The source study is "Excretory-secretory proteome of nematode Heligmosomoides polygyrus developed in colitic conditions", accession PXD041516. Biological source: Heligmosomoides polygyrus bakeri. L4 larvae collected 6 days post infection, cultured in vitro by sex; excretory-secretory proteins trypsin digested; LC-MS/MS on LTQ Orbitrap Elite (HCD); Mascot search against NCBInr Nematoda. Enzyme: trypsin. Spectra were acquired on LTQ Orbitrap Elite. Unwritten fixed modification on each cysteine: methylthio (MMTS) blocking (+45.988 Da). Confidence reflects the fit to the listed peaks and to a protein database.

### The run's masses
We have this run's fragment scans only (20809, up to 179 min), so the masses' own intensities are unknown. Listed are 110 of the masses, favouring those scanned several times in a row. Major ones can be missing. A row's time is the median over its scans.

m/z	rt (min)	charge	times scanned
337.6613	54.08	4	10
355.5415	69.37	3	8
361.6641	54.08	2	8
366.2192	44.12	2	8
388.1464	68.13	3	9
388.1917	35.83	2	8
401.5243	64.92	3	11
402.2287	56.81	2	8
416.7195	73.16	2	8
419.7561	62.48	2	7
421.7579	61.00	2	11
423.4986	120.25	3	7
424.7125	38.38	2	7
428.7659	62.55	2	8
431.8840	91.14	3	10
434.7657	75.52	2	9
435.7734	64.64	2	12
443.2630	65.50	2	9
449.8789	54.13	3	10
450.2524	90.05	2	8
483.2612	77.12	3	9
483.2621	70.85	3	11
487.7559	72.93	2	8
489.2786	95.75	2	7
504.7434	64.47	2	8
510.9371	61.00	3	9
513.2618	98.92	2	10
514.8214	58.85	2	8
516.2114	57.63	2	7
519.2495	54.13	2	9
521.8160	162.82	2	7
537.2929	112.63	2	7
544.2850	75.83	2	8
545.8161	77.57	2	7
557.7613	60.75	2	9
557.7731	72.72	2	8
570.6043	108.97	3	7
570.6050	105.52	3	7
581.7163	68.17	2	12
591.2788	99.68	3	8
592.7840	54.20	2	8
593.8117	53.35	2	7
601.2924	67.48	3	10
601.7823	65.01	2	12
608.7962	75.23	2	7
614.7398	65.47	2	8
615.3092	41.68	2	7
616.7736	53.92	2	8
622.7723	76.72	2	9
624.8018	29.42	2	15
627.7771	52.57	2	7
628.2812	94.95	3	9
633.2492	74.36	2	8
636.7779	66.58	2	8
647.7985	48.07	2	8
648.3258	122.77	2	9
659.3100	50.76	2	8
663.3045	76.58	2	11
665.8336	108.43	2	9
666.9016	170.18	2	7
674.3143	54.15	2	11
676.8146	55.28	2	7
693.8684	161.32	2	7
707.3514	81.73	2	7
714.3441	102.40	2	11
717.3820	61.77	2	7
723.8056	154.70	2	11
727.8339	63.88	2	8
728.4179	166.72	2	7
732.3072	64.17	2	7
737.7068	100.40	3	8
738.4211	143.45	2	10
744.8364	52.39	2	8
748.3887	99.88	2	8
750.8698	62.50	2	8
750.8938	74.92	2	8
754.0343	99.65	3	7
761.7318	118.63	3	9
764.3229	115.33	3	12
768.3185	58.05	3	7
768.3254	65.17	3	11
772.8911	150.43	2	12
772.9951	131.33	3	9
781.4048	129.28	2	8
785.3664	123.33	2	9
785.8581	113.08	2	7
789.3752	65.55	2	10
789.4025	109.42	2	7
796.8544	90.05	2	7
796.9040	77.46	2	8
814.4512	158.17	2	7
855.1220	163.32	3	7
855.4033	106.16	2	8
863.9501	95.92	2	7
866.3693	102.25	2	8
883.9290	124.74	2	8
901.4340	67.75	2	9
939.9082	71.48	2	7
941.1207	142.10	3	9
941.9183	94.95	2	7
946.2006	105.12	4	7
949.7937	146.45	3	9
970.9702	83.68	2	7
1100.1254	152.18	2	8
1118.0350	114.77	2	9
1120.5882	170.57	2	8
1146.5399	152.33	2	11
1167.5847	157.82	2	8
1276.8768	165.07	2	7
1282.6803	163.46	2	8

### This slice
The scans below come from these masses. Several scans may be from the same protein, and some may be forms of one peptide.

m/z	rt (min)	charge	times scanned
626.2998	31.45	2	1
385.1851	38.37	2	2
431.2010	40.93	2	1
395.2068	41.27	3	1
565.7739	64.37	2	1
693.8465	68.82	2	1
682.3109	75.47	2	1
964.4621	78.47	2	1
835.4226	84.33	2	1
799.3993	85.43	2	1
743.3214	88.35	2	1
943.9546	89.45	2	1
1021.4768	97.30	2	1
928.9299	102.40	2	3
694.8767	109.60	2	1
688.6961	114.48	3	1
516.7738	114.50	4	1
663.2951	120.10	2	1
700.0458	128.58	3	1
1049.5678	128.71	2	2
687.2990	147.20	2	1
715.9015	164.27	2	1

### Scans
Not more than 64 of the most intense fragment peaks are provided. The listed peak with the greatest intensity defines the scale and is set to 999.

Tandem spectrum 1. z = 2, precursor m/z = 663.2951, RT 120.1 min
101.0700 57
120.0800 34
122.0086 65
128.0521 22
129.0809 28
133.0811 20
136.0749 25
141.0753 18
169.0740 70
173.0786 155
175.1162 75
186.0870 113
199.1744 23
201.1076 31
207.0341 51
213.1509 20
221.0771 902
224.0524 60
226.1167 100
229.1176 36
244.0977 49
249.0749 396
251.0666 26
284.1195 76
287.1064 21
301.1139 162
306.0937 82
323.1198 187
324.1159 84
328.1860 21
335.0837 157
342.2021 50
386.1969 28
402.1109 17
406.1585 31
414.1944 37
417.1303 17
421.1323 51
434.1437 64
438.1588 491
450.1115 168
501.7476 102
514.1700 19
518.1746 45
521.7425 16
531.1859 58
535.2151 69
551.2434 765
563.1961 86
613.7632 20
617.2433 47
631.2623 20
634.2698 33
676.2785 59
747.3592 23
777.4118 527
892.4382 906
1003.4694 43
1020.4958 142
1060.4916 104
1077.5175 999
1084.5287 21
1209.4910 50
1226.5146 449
Ions assigned:
175.1162: y1 +R
324.1159: y2 +C
438.1588: y3 +N
551.2434: y4 +I
777.4118: y6 +LL
892.4382: y7 +D
1020.4958: y8 +Q
1077.5175: y9 +G
1226.5146: y10 +C
613.7632: y10++
249.0749: b2 +VC
306.0937: b3 +G
421.1323: y3-NH3
1003.4694: y8-NH3
501.7476: y8-H2O++
1060.4916: y9-NH3
1209.4910: y10-NH3
417.1303: b4-NH3
221.0771: a2
186.0870: internal GQ
229.1176: internal DL
301.1139: internal GQD
335.0837: internal CGQ
342.2021: internal DLL
450.1115: internal CGQD
101.0700: Q immonium
Candidate: VCGQDLLINCR (prob. 99%)
Source protein: SHSP domain-containing protein (HPBE_LOCUS15379, A0A183G281)

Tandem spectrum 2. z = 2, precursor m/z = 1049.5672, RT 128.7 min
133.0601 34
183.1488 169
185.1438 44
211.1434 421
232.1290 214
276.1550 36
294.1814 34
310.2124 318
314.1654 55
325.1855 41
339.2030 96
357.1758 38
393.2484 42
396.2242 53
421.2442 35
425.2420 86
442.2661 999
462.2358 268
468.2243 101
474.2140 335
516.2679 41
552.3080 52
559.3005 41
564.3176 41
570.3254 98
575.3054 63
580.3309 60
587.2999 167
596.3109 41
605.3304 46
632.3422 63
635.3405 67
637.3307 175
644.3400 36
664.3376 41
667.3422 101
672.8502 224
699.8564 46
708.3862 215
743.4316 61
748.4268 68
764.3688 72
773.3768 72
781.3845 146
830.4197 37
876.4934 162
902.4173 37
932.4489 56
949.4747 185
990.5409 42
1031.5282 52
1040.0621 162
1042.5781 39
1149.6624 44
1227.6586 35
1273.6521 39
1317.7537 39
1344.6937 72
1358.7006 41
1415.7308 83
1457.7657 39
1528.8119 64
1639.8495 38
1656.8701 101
Ions assigned:
276.1550: y2 +EK
743.4316: y7
1042.5781: y10 +GLE
1227.6586: y12 +NA
1358.7006: y13 +M
1457.7657: y14 +V
339.2030: b3 +QPI
605.3304: y12-H2O++
1040.0621: prec-H2O++
Candidate: QPISTIVMNAGLEPASIVEK picked at isotope +1 (prob. 60%) / something unlisted (prob. 40%)
Source protein: Heat shock protein 60 (HPBE_LOCUS7351, A0A183FJW2), if the peptide is right

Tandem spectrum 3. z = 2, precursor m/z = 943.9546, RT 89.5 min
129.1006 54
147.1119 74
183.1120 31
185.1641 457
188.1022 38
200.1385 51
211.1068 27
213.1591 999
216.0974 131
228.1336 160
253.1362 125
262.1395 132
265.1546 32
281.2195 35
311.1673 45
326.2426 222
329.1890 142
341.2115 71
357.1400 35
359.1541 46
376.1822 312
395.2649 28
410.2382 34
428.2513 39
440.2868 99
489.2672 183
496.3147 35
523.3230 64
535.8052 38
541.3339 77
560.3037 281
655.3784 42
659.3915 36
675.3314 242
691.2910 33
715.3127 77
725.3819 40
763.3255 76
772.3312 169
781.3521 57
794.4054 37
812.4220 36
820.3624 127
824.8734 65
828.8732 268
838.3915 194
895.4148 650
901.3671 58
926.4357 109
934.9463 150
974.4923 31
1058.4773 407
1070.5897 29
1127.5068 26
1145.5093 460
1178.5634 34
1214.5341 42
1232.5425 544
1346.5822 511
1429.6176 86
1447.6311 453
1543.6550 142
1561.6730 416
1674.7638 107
Ions assigned:
147.1119: y1 +K
262.1395: y2 +D
376.1822: y3 +N
489.2672: y4 +L
560.3037: y5 +A
675.3314: y6 +D
838.3915: y7 +Y
895.4148: y8 +G
1058.4773: y9 +Y
1145.5093: y10 +S
1232.5425: y11 +S
1346.5822: y12 +N
1447.6311: y13 +T
1561.6730: y14 +N
1674.7638: y15 +L
213.1591: b2 +VL
326.2426: b3 +L
440.2868: b4 +N
541.3339: b5 +T
655.3784: b6 +N
129.1006: y1-H2O
359.1541: y3-NH3
1127.5068: y10-H2O
1214.5341: y11-H2O
1429.6176: y13-H2O
715.3127: y13-H2O++
1543.6550: y14-H2O
772.3312: y14-H2O++
828.8732: y15-H2O++
523.3230: b5-H2O
725.3819: b7-NH3
974.4923: b9-H2O
185.1641: a2
934.9463: prec-H2O++
188.1022: internal NT-CO
200.1385: internal LN-CO
216.0974: internal NT
228.1336: internal LN
Candidate: VLLNTNSSYGYDALNDK (prob. 90%)
Source protein: Heat shock protein 60 (HPBE_LOCUS7351, A0A183FJW2)

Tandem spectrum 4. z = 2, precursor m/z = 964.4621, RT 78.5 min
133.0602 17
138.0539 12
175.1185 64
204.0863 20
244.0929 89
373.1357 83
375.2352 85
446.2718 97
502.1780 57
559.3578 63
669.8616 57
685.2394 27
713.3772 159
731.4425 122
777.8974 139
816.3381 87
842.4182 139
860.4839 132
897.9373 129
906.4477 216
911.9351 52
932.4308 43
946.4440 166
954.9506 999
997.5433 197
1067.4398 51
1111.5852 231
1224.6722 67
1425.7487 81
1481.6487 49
Ions assigned:
175.1185: y1 +R
375.2352: y3 +SL
446.2718: y4 +A
559.3578: y5 +L
731.4425: y7 +TA
860.4839: y8 +E
997.5433: y9 +H
1111.5852: y10 +N
1224.6722: y11 +L
669.8616: y12++ +N
1425.7487: y13 +S
713.3772: y13++
777.8974: y14++ +E
842.4182: y15++ +E
906.4477: y16++ +Q
244.0929: b2 +DQ
373.1357: b3 +E
502.1780: b4 +E
816.3381: b7 +SNL
1067.4398: b9 +NH
1481.6487: b13
897.9373: y16-NH3++
685.2394: b6-H2O
954.9506: prec-H2O++
Candidate: DQEESNLNHETALASLR picked at isotope +1 (prob. 99%)
Source protein: Myosin-3 (HPBE_LOCUS11362, A0A183FTG3)

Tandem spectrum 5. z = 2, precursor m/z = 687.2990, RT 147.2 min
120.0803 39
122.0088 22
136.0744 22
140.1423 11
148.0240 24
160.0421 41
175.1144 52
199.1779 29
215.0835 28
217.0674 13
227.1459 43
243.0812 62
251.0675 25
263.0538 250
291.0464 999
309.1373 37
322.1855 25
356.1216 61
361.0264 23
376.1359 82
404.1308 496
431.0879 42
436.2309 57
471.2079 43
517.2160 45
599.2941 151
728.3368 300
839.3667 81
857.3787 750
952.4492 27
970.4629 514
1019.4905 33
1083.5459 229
Ions assigned: nothing assigned
Candidate: no peptide assigned

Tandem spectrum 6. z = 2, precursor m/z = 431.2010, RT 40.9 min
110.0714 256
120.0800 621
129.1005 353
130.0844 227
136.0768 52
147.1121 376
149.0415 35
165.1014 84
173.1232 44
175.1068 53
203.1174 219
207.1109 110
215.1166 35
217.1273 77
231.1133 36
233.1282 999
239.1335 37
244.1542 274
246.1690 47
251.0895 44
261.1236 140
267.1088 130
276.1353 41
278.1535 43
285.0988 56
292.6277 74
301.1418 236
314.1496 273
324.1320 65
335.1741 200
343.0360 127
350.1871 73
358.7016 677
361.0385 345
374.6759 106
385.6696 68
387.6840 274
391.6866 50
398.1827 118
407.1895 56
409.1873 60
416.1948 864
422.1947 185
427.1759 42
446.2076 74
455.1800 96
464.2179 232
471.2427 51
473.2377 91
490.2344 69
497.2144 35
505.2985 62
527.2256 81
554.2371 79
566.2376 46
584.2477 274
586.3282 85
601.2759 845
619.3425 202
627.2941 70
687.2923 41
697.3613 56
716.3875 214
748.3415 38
Ions assigned:
147.1121: y1 +K
278.1535: y2 +M
407.1895: y3 +E
464.2179: y4 +G
601.2759: y5 +H
301.1418: y5++
261.1236: b2 +LM[Oxidation]
398.1827: b3 +H
584.2477: b5 +GE
292.6277: b5++
129.1005: y1-H2O
130.0844: y1-NH3
446.2076: y4-H2O
566.2376: b5-H2O
233.1282: a2
422.1947: prec-H2O++
324.1320: internal HGE
110.0714: H immonium
Candidate: LM[Oxidation]HGEMK (prob. 70%) / something unlisted (prob. 30%)

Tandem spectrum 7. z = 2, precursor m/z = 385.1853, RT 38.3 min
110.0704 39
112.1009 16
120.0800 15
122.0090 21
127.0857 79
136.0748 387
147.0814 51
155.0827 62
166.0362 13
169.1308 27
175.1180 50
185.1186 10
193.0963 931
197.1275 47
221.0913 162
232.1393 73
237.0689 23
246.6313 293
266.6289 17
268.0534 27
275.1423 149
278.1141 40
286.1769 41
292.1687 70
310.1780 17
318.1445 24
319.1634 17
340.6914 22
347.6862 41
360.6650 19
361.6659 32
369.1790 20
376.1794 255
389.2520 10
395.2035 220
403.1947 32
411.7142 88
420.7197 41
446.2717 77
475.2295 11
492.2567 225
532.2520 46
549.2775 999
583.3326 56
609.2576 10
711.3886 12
Ions assigned:
175.1180: y1 +R
232.1393: y2 +G
395.2035: y3 +Y
492.2567: y4 +P
246.6313: y4++
549.2775: y5 +G
275.1423: y5++
221.0913: b2 +GY
278.1141: b3 +G
475.2295: y4-NH3
532.2520: y5-NH3
266.6289: y5-NH3++
193.0963: a2
376.1794: prec-H2O++
127.0857: internal GP-CO
155.0827: internal GP
318.1445: internal YGP
136.0748: Y immonium
Candidate: GYGPYGR (prob. 80%) / something unlisted (prob. 20%)
Source protein: Sushi domain-containing protein (A0A183GVF6), if the peptide is right

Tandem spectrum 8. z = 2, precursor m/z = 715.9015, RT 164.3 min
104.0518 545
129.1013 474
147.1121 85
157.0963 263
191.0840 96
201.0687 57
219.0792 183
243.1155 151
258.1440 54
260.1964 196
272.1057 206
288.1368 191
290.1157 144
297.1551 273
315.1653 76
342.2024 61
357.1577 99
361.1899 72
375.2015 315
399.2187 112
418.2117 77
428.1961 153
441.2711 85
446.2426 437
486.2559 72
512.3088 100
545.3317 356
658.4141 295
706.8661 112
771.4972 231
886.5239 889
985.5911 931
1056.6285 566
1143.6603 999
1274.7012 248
Ions assigned:
147.1121: y1 +K
260.1964: y2 +L
545.3317: y5 +VAD
658.4141: y6 +I
771.4972: y7 +L
886.5239: y8 +D
985.5911: y9 +V
1056.6285: y10 +A
1143.6603: y11 +S
1274.7012: y12 +M
157.0963: b2 +GV
288.1368: b3 +M
357.1577: b4-H2O
428.1961: b5-H2O
129.1013: a2
191.0840: internal MS-CO
201.0687: internal MS-H2O
219.0792: internal MS
258.1440: internal SAV
272.1057: internal MSA-H2O
290.1157: internal MSA
342.2024: internal DLI
441.2711: internal VDLI
104.0518: M immonium
Candidate: GVMSAVDLIVADLK (prob. 99%)
Source protein: Heat shock protein 60 (HPBE_LOCUS7351, A0A183FJW2)

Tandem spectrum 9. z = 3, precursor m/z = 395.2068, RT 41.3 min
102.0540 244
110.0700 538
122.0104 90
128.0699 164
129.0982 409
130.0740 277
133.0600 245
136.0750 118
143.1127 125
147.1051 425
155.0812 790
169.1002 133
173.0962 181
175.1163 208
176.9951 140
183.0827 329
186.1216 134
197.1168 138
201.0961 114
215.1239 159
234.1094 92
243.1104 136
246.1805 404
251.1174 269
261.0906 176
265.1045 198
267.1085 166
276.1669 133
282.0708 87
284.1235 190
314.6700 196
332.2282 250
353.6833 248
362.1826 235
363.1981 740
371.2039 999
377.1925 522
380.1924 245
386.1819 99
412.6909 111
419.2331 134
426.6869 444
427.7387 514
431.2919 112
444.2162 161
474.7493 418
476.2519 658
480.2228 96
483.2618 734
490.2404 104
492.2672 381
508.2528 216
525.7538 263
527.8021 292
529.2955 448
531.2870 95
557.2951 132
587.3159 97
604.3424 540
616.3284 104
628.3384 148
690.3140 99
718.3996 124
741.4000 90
Ions assigned:
175.1163: y1 +R
276.1669: y2 +T
363.1981: y3 +S
604.3424: y5 +QL
741.4000: y6 +H
371.2039: y6++
492.2672: y8++ +EL
130.0740: y2-NH3++
173.0962: y3-H2O++
587.3159: y5-NH3
419.2331: y7-NH3++
483.2618: y8-H2O++
690.3140: b6-H2O
102.0540: a1
362.1826: internal ELH-H2O
380.1924: internal ELH
508.2528: internal ELHQ
110.0700: H immonium
Candidate: EAELHQLSTR (prob. 99%)
Source protein: Myosin-3 (HPBE_LOCUS11362, A0A183FTG3)

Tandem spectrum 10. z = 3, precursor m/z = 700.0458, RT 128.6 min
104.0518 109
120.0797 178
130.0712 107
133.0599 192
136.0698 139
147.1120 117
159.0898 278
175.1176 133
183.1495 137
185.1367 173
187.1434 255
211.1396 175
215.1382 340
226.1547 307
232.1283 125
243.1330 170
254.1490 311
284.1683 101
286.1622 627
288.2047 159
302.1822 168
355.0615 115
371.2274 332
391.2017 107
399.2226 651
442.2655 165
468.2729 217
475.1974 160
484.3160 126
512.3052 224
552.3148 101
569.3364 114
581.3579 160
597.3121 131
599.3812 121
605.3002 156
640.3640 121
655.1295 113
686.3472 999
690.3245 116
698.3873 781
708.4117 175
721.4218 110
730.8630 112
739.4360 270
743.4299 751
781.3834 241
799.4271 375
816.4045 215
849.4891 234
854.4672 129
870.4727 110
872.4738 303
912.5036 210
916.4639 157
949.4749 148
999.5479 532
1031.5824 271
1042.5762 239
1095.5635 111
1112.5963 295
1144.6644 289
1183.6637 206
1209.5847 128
Ions assigned:
147.1120: y1 +K
743.4299: y7
872.4738: y8 +E
1042.5762: y10 +GL
640.3640: b6
739.4360: b7 +V
870.4727: b8 +M
854.4672: y8-H2O
721.4218: b7-H2O
1095.5635: b11-NH3
104.0518: M immonium
Candidate: QPISTIVMNAGLEPASIVEK picked at isotope +1 (prob. 85%) / something unlisted (prob. 15%)
Source protein: Heat shock protein 60 (HPBE_LOCUS7351, A0A183FJW2)

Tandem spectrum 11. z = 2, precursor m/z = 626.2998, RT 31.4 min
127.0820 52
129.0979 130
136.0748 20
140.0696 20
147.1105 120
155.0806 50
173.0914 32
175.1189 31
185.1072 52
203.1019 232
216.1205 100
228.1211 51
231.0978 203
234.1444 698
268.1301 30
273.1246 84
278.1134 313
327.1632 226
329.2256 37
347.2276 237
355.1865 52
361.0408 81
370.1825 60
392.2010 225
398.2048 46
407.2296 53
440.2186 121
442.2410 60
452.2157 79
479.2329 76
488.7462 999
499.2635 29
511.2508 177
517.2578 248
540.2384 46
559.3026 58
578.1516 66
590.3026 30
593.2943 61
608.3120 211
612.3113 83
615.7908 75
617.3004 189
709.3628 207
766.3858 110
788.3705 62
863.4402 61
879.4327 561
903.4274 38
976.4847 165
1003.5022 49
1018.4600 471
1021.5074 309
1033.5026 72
Ions assigned:
147.1105: y1 +K
234.1444: y2 +S
593.2943: y5 +PFD
863.4402: y7 +NR
1021.5074: y9 +SA
511.2508: y9++
231.0978: b2 +TE
903.4274: b8
452.2157: b8++
1018.4600: b9 +D
1003.5022: y9-H2O
203.1019: a2
617.3004: prec-H2O++
Candidate: TESANRPFDSK (prob. 98%)
Source protein: Myosin-3 (HPBE_LOCUS11362, A0A183FTG3)

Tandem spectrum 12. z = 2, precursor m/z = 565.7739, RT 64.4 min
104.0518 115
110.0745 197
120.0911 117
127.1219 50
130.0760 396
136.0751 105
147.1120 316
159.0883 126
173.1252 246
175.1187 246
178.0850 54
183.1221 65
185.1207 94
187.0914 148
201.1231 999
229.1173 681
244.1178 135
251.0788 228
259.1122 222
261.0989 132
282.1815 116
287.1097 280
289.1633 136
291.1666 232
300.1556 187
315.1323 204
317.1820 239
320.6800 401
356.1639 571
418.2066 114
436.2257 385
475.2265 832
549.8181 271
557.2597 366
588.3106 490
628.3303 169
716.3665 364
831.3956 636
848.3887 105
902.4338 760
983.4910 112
Ions assigned:
175.1187: y1 +R
289.1633: y3 +GG
418.2066: y4 +E
475.2265: y5 +G
588.3106: y6 +L
716.3665: y7 +Q
831.3956: y8 +D
902.4338: y9 +A
229.1173: b2 +DL
300.1556: b3 +A
201.1231: a2
557.2597: prec-NH3++
315.1323: internal ADQ
Candidate: DLADQLGEGGR (prob. 99%)
Source protein: Myosin-3 (HPBE_LOCUS11362, A0A183FTG3)

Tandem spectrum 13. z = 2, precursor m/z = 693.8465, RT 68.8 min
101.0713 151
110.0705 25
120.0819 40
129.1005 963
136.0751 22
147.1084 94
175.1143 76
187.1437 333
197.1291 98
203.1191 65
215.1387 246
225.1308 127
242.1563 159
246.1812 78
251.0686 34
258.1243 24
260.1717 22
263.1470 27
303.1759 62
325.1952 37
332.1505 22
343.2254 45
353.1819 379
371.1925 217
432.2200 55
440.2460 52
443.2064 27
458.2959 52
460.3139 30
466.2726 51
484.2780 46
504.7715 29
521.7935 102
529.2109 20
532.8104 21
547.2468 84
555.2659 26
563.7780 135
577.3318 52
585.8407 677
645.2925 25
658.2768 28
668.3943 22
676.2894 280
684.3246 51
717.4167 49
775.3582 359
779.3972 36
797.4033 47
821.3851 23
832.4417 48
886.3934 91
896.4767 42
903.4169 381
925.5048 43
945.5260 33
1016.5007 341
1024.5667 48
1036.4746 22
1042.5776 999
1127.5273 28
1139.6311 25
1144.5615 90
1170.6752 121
Ions assigned:
303.1759: y2 +QR
432.2200: y3 +E
547.2468: y4 +D
676.2894: y5 +E
775.3582: y6 +V
903.4169: y7 +Q
1016.5007: y8 +L
1144.5615: y9 +Q
371.1925: b3 +ELQ
484.2780: b4 +L
658.2768: y5-H2O
886.3934: y7-NH3
443.2064: y7-H2O++
1127.5273: y9-NH3
563.7780: y9-H2O++
353.1819: b3-H2O
215.1387: a2
101.0713: Q immonium
Candidate: ELQLQVEDEQR (prob. 99%)
Source protein: Myosin-3 (HPBE_LOCUS11362, A0A183FTG3)

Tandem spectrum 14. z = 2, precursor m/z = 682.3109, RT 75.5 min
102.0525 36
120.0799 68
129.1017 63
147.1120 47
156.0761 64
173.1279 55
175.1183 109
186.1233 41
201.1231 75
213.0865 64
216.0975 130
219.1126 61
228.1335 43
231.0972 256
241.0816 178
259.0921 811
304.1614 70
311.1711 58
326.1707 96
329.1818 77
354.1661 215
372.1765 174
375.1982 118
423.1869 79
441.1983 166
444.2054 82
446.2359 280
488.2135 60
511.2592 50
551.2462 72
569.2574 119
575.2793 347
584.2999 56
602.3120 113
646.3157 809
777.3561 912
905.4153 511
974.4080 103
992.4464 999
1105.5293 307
Ions assigned:
175.1183: y1 +R
304.1614: y2 +E
375.1982: y3 +A
446.2359: y4 +A
575.2793: y5 +E
646.3157: y6 +A
777.3561: y7 +M
905.4153: y8 +Q
992.4464: y9 +S
1105.5293: y10 +L
259.0921: b2 +EE
372.1765: b3 +L
444.2054: y8-H2O++
488.2135: y9-NH3++
241.0816: b2-H2O
354.1661: b3-H2O
441.1983: b4-H2O
569.2574: b5-H2O
231.0972: a2
173.1279: internal LS-CO
201.1231: internal LS
216.0975: internal SQ
311.1711: internal LSQ-H2O
329.1818: internal LSQ
Candidate: EELSQMAEAAER (prob. 99%)
Source protein: Myosin-3 (HPBE_LOCUS11362, A0A183FTG3)

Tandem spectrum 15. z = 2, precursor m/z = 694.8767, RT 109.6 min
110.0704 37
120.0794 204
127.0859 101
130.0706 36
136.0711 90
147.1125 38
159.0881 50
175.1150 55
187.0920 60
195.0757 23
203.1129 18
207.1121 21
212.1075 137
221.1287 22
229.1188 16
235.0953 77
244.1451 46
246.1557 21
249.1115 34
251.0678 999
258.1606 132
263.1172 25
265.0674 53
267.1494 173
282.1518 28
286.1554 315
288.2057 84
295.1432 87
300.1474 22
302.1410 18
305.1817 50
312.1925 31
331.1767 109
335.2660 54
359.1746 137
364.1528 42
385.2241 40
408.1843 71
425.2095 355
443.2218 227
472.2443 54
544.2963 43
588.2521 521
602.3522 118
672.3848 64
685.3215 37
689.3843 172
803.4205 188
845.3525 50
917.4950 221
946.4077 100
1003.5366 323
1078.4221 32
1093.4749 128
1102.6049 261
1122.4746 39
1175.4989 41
Ions assigned:
246.1557: y2 +AR
672.3848: y6
803.4205: y7 +M
1003.5366: y9 +SI
1102.6049: y10 +V
286.1554: b2 +VW
385.2241: b3 +V
258.1606: a2
Candidate: VWVSIMQQAVAR picked at isotope +1 (prob. 50%) / something unlisted (prob. 50%)
Source protein: Rab3 GTPase-activating protein catalytic subunit (HPBE_LOCUS22078, A0A183GHN0), if the peptide is right

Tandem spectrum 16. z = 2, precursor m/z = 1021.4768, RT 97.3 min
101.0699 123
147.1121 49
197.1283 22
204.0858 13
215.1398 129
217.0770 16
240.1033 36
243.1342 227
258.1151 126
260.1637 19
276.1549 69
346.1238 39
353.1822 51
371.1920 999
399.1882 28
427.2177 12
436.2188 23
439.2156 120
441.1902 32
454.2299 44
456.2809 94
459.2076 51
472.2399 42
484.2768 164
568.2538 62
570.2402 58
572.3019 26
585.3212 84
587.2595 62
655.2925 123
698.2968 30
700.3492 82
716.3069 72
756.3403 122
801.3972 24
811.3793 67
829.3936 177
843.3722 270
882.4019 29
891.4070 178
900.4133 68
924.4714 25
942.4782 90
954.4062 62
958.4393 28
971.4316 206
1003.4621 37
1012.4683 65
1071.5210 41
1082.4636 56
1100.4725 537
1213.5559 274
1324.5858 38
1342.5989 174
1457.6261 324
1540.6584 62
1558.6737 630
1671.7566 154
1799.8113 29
Ions assigned:
147.1121: y1 +K
276.1549: y2 +E
439.2156: y3 +Y
655.2925: y5 +SE
756.3403: y6 +T
843.3722: y7 +S
971.4316: y8 +Q
1100.4725: y9 +E
1213.5559: y10 +I
1342.5989: y11 +E
1457.6261: y12 +D
1558.6737: y13 +T
1671.7566: y14 +I
1799.8113: y15 +Q
900.4133: y15++
243.1342: b2 +IE
371.1920: b3 +Q
484.2768: b4 +I
585.3212: b5 +T
700.3492: b6 +D
829.3936: b7 +E
942.4782: b8 +I
1071.5210: b9 +E
954.4062: y8-NH3
1082.4636: y9-H2O
1324.5858: y11-H2O
1540.6584: y13-H2O
891.4070: y15-H2O++
353.1822: b3-H2O
811.3793: b7-H2O
924.4714: b8-H2O
215.1398: a2
456.2809: a4
801.3972: a7
1012.4683: prec-H2O++
346.1238: internal TDE
459.2076: internal ITDE
472.2399: internal EQIT
101.0699: Q immonium
Candidate: IEQITDEIEQSTSEYEK (prob. 99%)
Source protein: Heat shock protein 60 (HPBE_LOCUS7351, A0A183FJW2)

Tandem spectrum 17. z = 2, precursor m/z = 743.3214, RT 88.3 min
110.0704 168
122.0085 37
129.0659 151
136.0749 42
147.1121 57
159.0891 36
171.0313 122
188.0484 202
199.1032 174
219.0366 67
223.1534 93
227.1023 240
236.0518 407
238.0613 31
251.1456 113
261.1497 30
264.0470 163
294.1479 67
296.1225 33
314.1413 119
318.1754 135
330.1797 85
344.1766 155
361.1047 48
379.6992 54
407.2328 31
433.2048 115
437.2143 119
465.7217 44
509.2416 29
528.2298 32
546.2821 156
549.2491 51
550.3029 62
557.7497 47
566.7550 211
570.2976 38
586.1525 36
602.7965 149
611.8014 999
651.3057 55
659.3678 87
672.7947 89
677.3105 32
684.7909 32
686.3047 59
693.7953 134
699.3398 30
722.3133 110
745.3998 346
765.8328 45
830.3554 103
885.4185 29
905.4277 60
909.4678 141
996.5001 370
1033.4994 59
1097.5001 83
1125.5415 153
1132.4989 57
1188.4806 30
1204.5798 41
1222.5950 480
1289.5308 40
Ions assigned:
147.1121: y1 +K
318.1754: y3 +GN
433.2048: y4 +D
546.2821: y5 +L
659.3678: y6 +I
909.4678: y8 +YS
996.5001: y9 +S
1125.5415: y10 +E
1222.5950: y11 +P
611.8014: y11++
686.3047: y12++ +C
264.0470: b2 +NC
1204.5798: y11-H2O
602.7965: y11-H2O++
236.0518: a2
227.1023: internal PE
677.3105: internal PESYSI
136.0749: Y immonium
Candidate: NCPESYSILDGNK (prob. 99%)
Source protein: Sushi domain-containing protein (A0A183GVF6)

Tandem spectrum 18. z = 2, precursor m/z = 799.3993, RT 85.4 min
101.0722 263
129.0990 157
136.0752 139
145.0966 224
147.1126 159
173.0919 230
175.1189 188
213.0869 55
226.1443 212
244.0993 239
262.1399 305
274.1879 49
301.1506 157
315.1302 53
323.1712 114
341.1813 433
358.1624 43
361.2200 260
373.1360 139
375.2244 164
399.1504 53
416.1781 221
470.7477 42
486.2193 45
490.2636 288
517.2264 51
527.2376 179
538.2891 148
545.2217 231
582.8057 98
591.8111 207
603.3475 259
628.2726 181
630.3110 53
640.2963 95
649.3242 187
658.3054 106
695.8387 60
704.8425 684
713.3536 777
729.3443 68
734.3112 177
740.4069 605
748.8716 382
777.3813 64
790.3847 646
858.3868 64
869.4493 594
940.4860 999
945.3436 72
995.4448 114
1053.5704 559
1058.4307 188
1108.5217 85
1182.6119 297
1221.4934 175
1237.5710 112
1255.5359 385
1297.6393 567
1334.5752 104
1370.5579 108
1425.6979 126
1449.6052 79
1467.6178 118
Ions assigned:
175.1189: y1 +R
274.1879: y2 +V
361.2200: y3 +S
490.2636: y4 +E
603.3475: y5 +L
740.4069: y6 +H
869.4493: y7 +E
940.4860: y8 +A
470.7477: y8++
1053.5704: y9 +L
1182.6119: y10 +E
591.8111: y10++
1297.6393: y11 +D
649.3242: y11++
1425.6979: y12 +Q
713.3536: y12++
748.8716: y13++ +A
173.0919: b2 +TA
301.1506: b3 +Q
416.1781: b4 +D
545.2217: b5 +E
658.3054: b6 +L
729.3443: b7 +A
858.3868: b8 +E
995.4448: b9 +H
1108.5217: b10 +L
1237.5710: b11 +E
582.8057: y10-H2O++
704.8425: y12-NH3++
399.1504: b4-NH3
640.2963: b6-H2O
145.0966: a2
517.2264: a5
630.3110: a6
790.3847: prec-H2O++
315.1302: internal AQD
358.1624: internal DEL
373.1360: internal QDE
486.2193: internal QDEL
101.0722: Q immonium
Candidate: TAQDELAEHLESVR (prob. 90%)
Source protein: Myosin-3 (HPBE_LOCUS11362, A0A183FTG3)

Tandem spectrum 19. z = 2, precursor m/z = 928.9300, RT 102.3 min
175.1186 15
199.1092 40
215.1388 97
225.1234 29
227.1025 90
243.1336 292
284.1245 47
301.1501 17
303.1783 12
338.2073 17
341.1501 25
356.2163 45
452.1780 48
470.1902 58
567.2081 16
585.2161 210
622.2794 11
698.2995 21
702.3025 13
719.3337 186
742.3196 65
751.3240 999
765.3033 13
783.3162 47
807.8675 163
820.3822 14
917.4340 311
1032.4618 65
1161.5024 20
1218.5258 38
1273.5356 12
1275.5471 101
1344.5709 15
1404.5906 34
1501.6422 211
Ions assigned:
175.1186: y1 +R
303.1783: y2 +Q
452.1780: y3 +C
622.2794: y5 +GL
719.3337: y6 +P
820.3822: y7 +T
917.4340: y8 +P
1032.4618: y9 +D
1161.5024: y10 +E
1218.5258: y11 +G
1275.5471: y12 +G
1404.5906: y13 +E
1501.6422: y14 +P
751.3240: y14++
807.8675: y15++ +L
243.1336: b2 +EL
356.2163: b3 +L
702.3025: y6-NH3
742.3196: y14-H2O++
225.1234: b2-H2O
338.2073: b3-H2O
215.1388: a2
199.1092: internal PT
227.1025: internal PE
284.1245: internal PEG
470.1902: internal PEGGE
585.2161: internal PEGGED
Candidate: ELLPEGGEDPTPGLCQR (prob. 99%)
Source protein: Sushi domain-containing protein (A0A183GVF6)

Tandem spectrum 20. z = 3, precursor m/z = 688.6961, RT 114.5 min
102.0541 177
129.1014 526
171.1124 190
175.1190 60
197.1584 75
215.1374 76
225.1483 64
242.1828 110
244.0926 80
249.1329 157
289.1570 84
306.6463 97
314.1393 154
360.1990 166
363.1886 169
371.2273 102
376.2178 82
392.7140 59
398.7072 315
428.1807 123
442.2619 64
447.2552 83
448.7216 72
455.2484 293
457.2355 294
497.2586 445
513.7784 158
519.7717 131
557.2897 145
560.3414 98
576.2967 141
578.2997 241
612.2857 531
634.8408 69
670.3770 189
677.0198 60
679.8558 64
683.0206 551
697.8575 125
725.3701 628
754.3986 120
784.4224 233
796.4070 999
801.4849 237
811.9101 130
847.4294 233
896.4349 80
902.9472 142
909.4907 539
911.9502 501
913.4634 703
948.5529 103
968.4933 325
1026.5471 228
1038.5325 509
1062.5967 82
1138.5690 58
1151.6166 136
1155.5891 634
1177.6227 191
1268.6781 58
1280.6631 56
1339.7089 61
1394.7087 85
Ions assigned:
175.1190: y1 +R
360.1990: y3 +AN
497.2586: y4 +H
249.1329: y4++
612.2857: y5 +D
306.6463: y5++
725.3701: y6 +L
363.1886: y6++
796.4070: y7 +A
398.7072: y7++
909.4907: y8 +I
455.2484: y8++
1038.5325: y9 +E
519.7717: y9++
1151.6166: y10 +L
1280.6631: y11 +E
1394.7087: y12 +N
697.8575: y12++
754.3986: y13++ +I
811.9101: y14++ +D
847.4294: y15++ +A
911.9502: y16++ +E
968.4933: y17++ +L
371.2273: b3 +KLE
442.2619: b4 +A
557.2897: b5 +D
670.3770: b6 +I
784.4224: b7 +N
392.7140: b7++
913.4634: b8 +E
457.2355: b8++
1026.5471: b9 +L
513.7784: b9++
1155.5891: b10 +E
578.2997: b10++
1268.6781: b11 +I
634.8408: b11++
1339.7089: b12 +A
902.9472: y16-H2O++
896.4349: b8-NH3
448.7216: b8-NH3++
1138.5690: b10-NH3
683.0206: prec-NH3+++
244.0926: internal NE
102.0541: E immonium
Candidate: KLEADINELEIALDHANR (prob. 99%)
Source protein: Myosin-3 (HPBE_LOCUS11362, A0A183FTG3)

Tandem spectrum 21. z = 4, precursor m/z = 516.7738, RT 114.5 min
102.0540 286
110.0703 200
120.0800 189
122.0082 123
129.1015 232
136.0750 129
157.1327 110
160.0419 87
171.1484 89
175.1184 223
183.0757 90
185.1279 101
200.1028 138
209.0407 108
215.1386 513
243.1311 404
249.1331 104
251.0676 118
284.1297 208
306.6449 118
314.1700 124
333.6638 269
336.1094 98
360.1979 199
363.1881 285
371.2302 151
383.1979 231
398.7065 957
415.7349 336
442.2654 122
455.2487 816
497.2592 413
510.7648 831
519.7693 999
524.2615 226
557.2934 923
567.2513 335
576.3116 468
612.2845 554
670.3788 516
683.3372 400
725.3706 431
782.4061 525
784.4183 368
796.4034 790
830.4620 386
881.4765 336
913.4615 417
Same neutral mass as scan 20, in a different charge state and at about the same time. Recurring here: that scan's y5, y5++, y6, y6++, y7, y7++, y8++ and y9++.
Ions assigned:
175.1184: y1 +R
360.1979: y3 +AN
497.2592: y4 +H
249.1331: y4++
612.2845: y5 +D
306.6449: y5++
725.3706: y6 +L
363.1881: y6++
796.4034: y7 +A
398.7065: y7++
455.2487: y8++ +I
519.7693: y9++ +E
576.3116: y10++ +L
371.2302: b3 +KLE
442.2654: b4 +A
557.2934: b5 +D
670.3788: b6 +I
784.4183: b7 +N
913.4615: b8 +E
510.7648: y9-H2O++
157.1327: internal IA-CO
185.1279: internal IA
314.1700: internal LEA
102.0540: E immonium
110.0703: H immonium
Candidate: KLEADINELEIALDHANR (prob. 99%)
Source protein: Myosin-3 (HPBE_LOCUS11362, A0A183FTG3)

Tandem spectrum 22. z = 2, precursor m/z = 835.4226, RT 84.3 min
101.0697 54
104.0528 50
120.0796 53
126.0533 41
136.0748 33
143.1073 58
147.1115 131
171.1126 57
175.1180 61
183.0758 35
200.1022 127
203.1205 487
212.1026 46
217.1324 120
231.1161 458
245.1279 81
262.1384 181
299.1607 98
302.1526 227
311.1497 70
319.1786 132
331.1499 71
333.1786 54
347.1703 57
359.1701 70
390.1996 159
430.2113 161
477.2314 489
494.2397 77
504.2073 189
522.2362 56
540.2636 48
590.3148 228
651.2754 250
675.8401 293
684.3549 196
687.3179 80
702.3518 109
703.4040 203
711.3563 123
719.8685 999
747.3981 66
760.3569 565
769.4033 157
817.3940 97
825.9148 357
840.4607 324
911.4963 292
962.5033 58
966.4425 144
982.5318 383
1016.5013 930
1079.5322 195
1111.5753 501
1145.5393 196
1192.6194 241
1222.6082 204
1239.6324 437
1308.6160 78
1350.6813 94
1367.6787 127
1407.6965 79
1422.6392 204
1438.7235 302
Ions assigned:
147.1115: y1 +K
262.1384: y2 +D
333.1786: y3 +A
390.1996: y4 +G
477.2314: y5 +S
590.3148: y6 +I
703.4040: y7 +L
840.4607: y8 +H
911.4963: y9 +A
982.5318: y10 +A
1111.5753: y11 +E
1239.6324: y12 +Q
1367.6787: y13 +Q
684.3549: y13++
1438.7235: y14 +A
719.8685: y14++
769.4033: y15++ +V
231.1161: b2 +MV
302.1526: b3 +A
430.2113: b4 +Q
687.3179: b6 +QE
966.4425: b9 +AAH
1079.5322: b10 +L
540.2636: b10++
1192.6194: b11 +I
1407.6965: b14 +SGA
1222.6082: y12-NH3
1350.6813: y13-NH3
675.8401: y13-NH3++
711.3563: y14-NH3++
203.1205: a2
825.9148: prec-H2O++
171.1126: internal VA
200.1022: internal AQ
101.0697: Q immonium
104.0528: M immonium
Candidate: MVAQQEAAHLISGADK picked at isotope +1 (prob. 99%)
Source protein: Reticulocalbin-3 (HPBE_LOCUS756, A0A183F3L3)

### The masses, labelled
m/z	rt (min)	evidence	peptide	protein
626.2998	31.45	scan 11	TESANRPFDSK	Myosin-3 (A0A183FTG3)
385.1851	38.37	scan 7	GYGPYGR (uncertain)	Sushi domain-containing protein (A0A183GVF6), if the peptide is right
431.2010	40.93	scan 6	LM[Oxidation]HGEMK (uncertain)	-
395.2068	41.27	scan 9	EAELHQLSTR	Myosin-3 (A0A183FTG3)
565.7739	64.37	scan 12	DLADQLGEGGR	Myosin-3 (A0A183FTG3)
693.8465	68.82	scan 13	ELQLQVEDEQR	Myosin-3 (A0A183FTG3)
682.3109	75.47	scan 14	EELSQMAEAAER	Myosin-3 (A0A183FTG3)
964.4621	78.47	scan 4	DQEESNLNHETALASLR picked at isotope +1	Myosin-3 (A0A183FTG3)
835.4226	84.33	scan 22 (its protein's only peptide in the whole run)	MVAQQEAAHLISGADK picked at isotope +1	Reticulocalbin-3 (A0A183F3L3) (rests on one peptide)
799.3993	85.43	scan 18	TAQDELAEHLESVR	Myosin-3 (A0A183FTG3)
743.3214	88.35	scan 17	NCPESYSILDGNK	Sushi domain-containing protein (A0A183GVF6)
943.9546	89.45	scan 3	VLLNTNSSYGYDALNDK	Heat shock protein 60 (A0A183FJW2)
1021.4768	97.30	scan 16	IEQITDEIEQSTSEYEK	Heat shock protein 60 (A0A183FJW2)
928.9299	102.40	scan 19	ELLPEGGEDPTPGLCQR	Sushi domain-containing protein (A0A183GVF6)
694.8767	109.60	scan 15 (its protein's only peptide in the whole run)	VWVSIMQQAVAR picked at isotope +1 (uncertain)	Rab3 GTPase-activating protein catalytic subunit (A0A183GHN0), if the peptide is right (rests on one peptide)
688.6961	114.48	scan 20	KLEADINELEIALDHANR	Myosin-3 (A0A183FTG3)
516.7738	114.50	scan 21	KLEADINELEIALDHANR	Myosin-3 (A0A183FTG3)
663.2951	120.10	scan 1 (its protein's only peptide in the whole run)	VCGQDLLINCR	SHSP domain-containing protein (A0A183G281) (rests on one peptide)
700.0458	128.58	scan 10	QPISTIVMNAGLEPASIVEK picked at isotope +1	Heat shock protein 60 (A0A183FJW2)
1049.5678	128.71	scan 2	QPISTIVMNAGLEPASIVEK picked at isotope +1 (uncertain)	Heat shock protein 60 (A0A183FJW2), if the peptide is right
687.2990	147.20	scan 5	unknown	-
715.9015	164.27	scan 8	GVMSAVDLIVADLK	Heat shock protein 60 (A0A183FJW2)

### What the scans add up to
- Scans 3, 8, 10 and 16: 4 peptides of Heat shock protein 60 (HPBE_LOCUS7351, A0A183FJW2). These scans cover residues 134-147, 362-378 and 465-501 of its 568 residues. Scan 2 may belong here too.
- Scans 4, 9, 11, 12, 13, 14, 18, 20 and 21: 8 peptides of Myosin-3 (HPBE_LOCUS11362, A0A183FTG3). These scans cover residues 23-33, 1104-1113, 1197-1213, 1545-1558, 1570-1580, 1676-1693, 1711-1721 and 1745-1756 of its 2017 residues.
- Scans 17 and 19: 2 peptides of Sushi domain-containing protein (A0A183GVF6). These scans cover residues 32-44 and 55-71 of its 146 residues. Scan 7 may belong here too.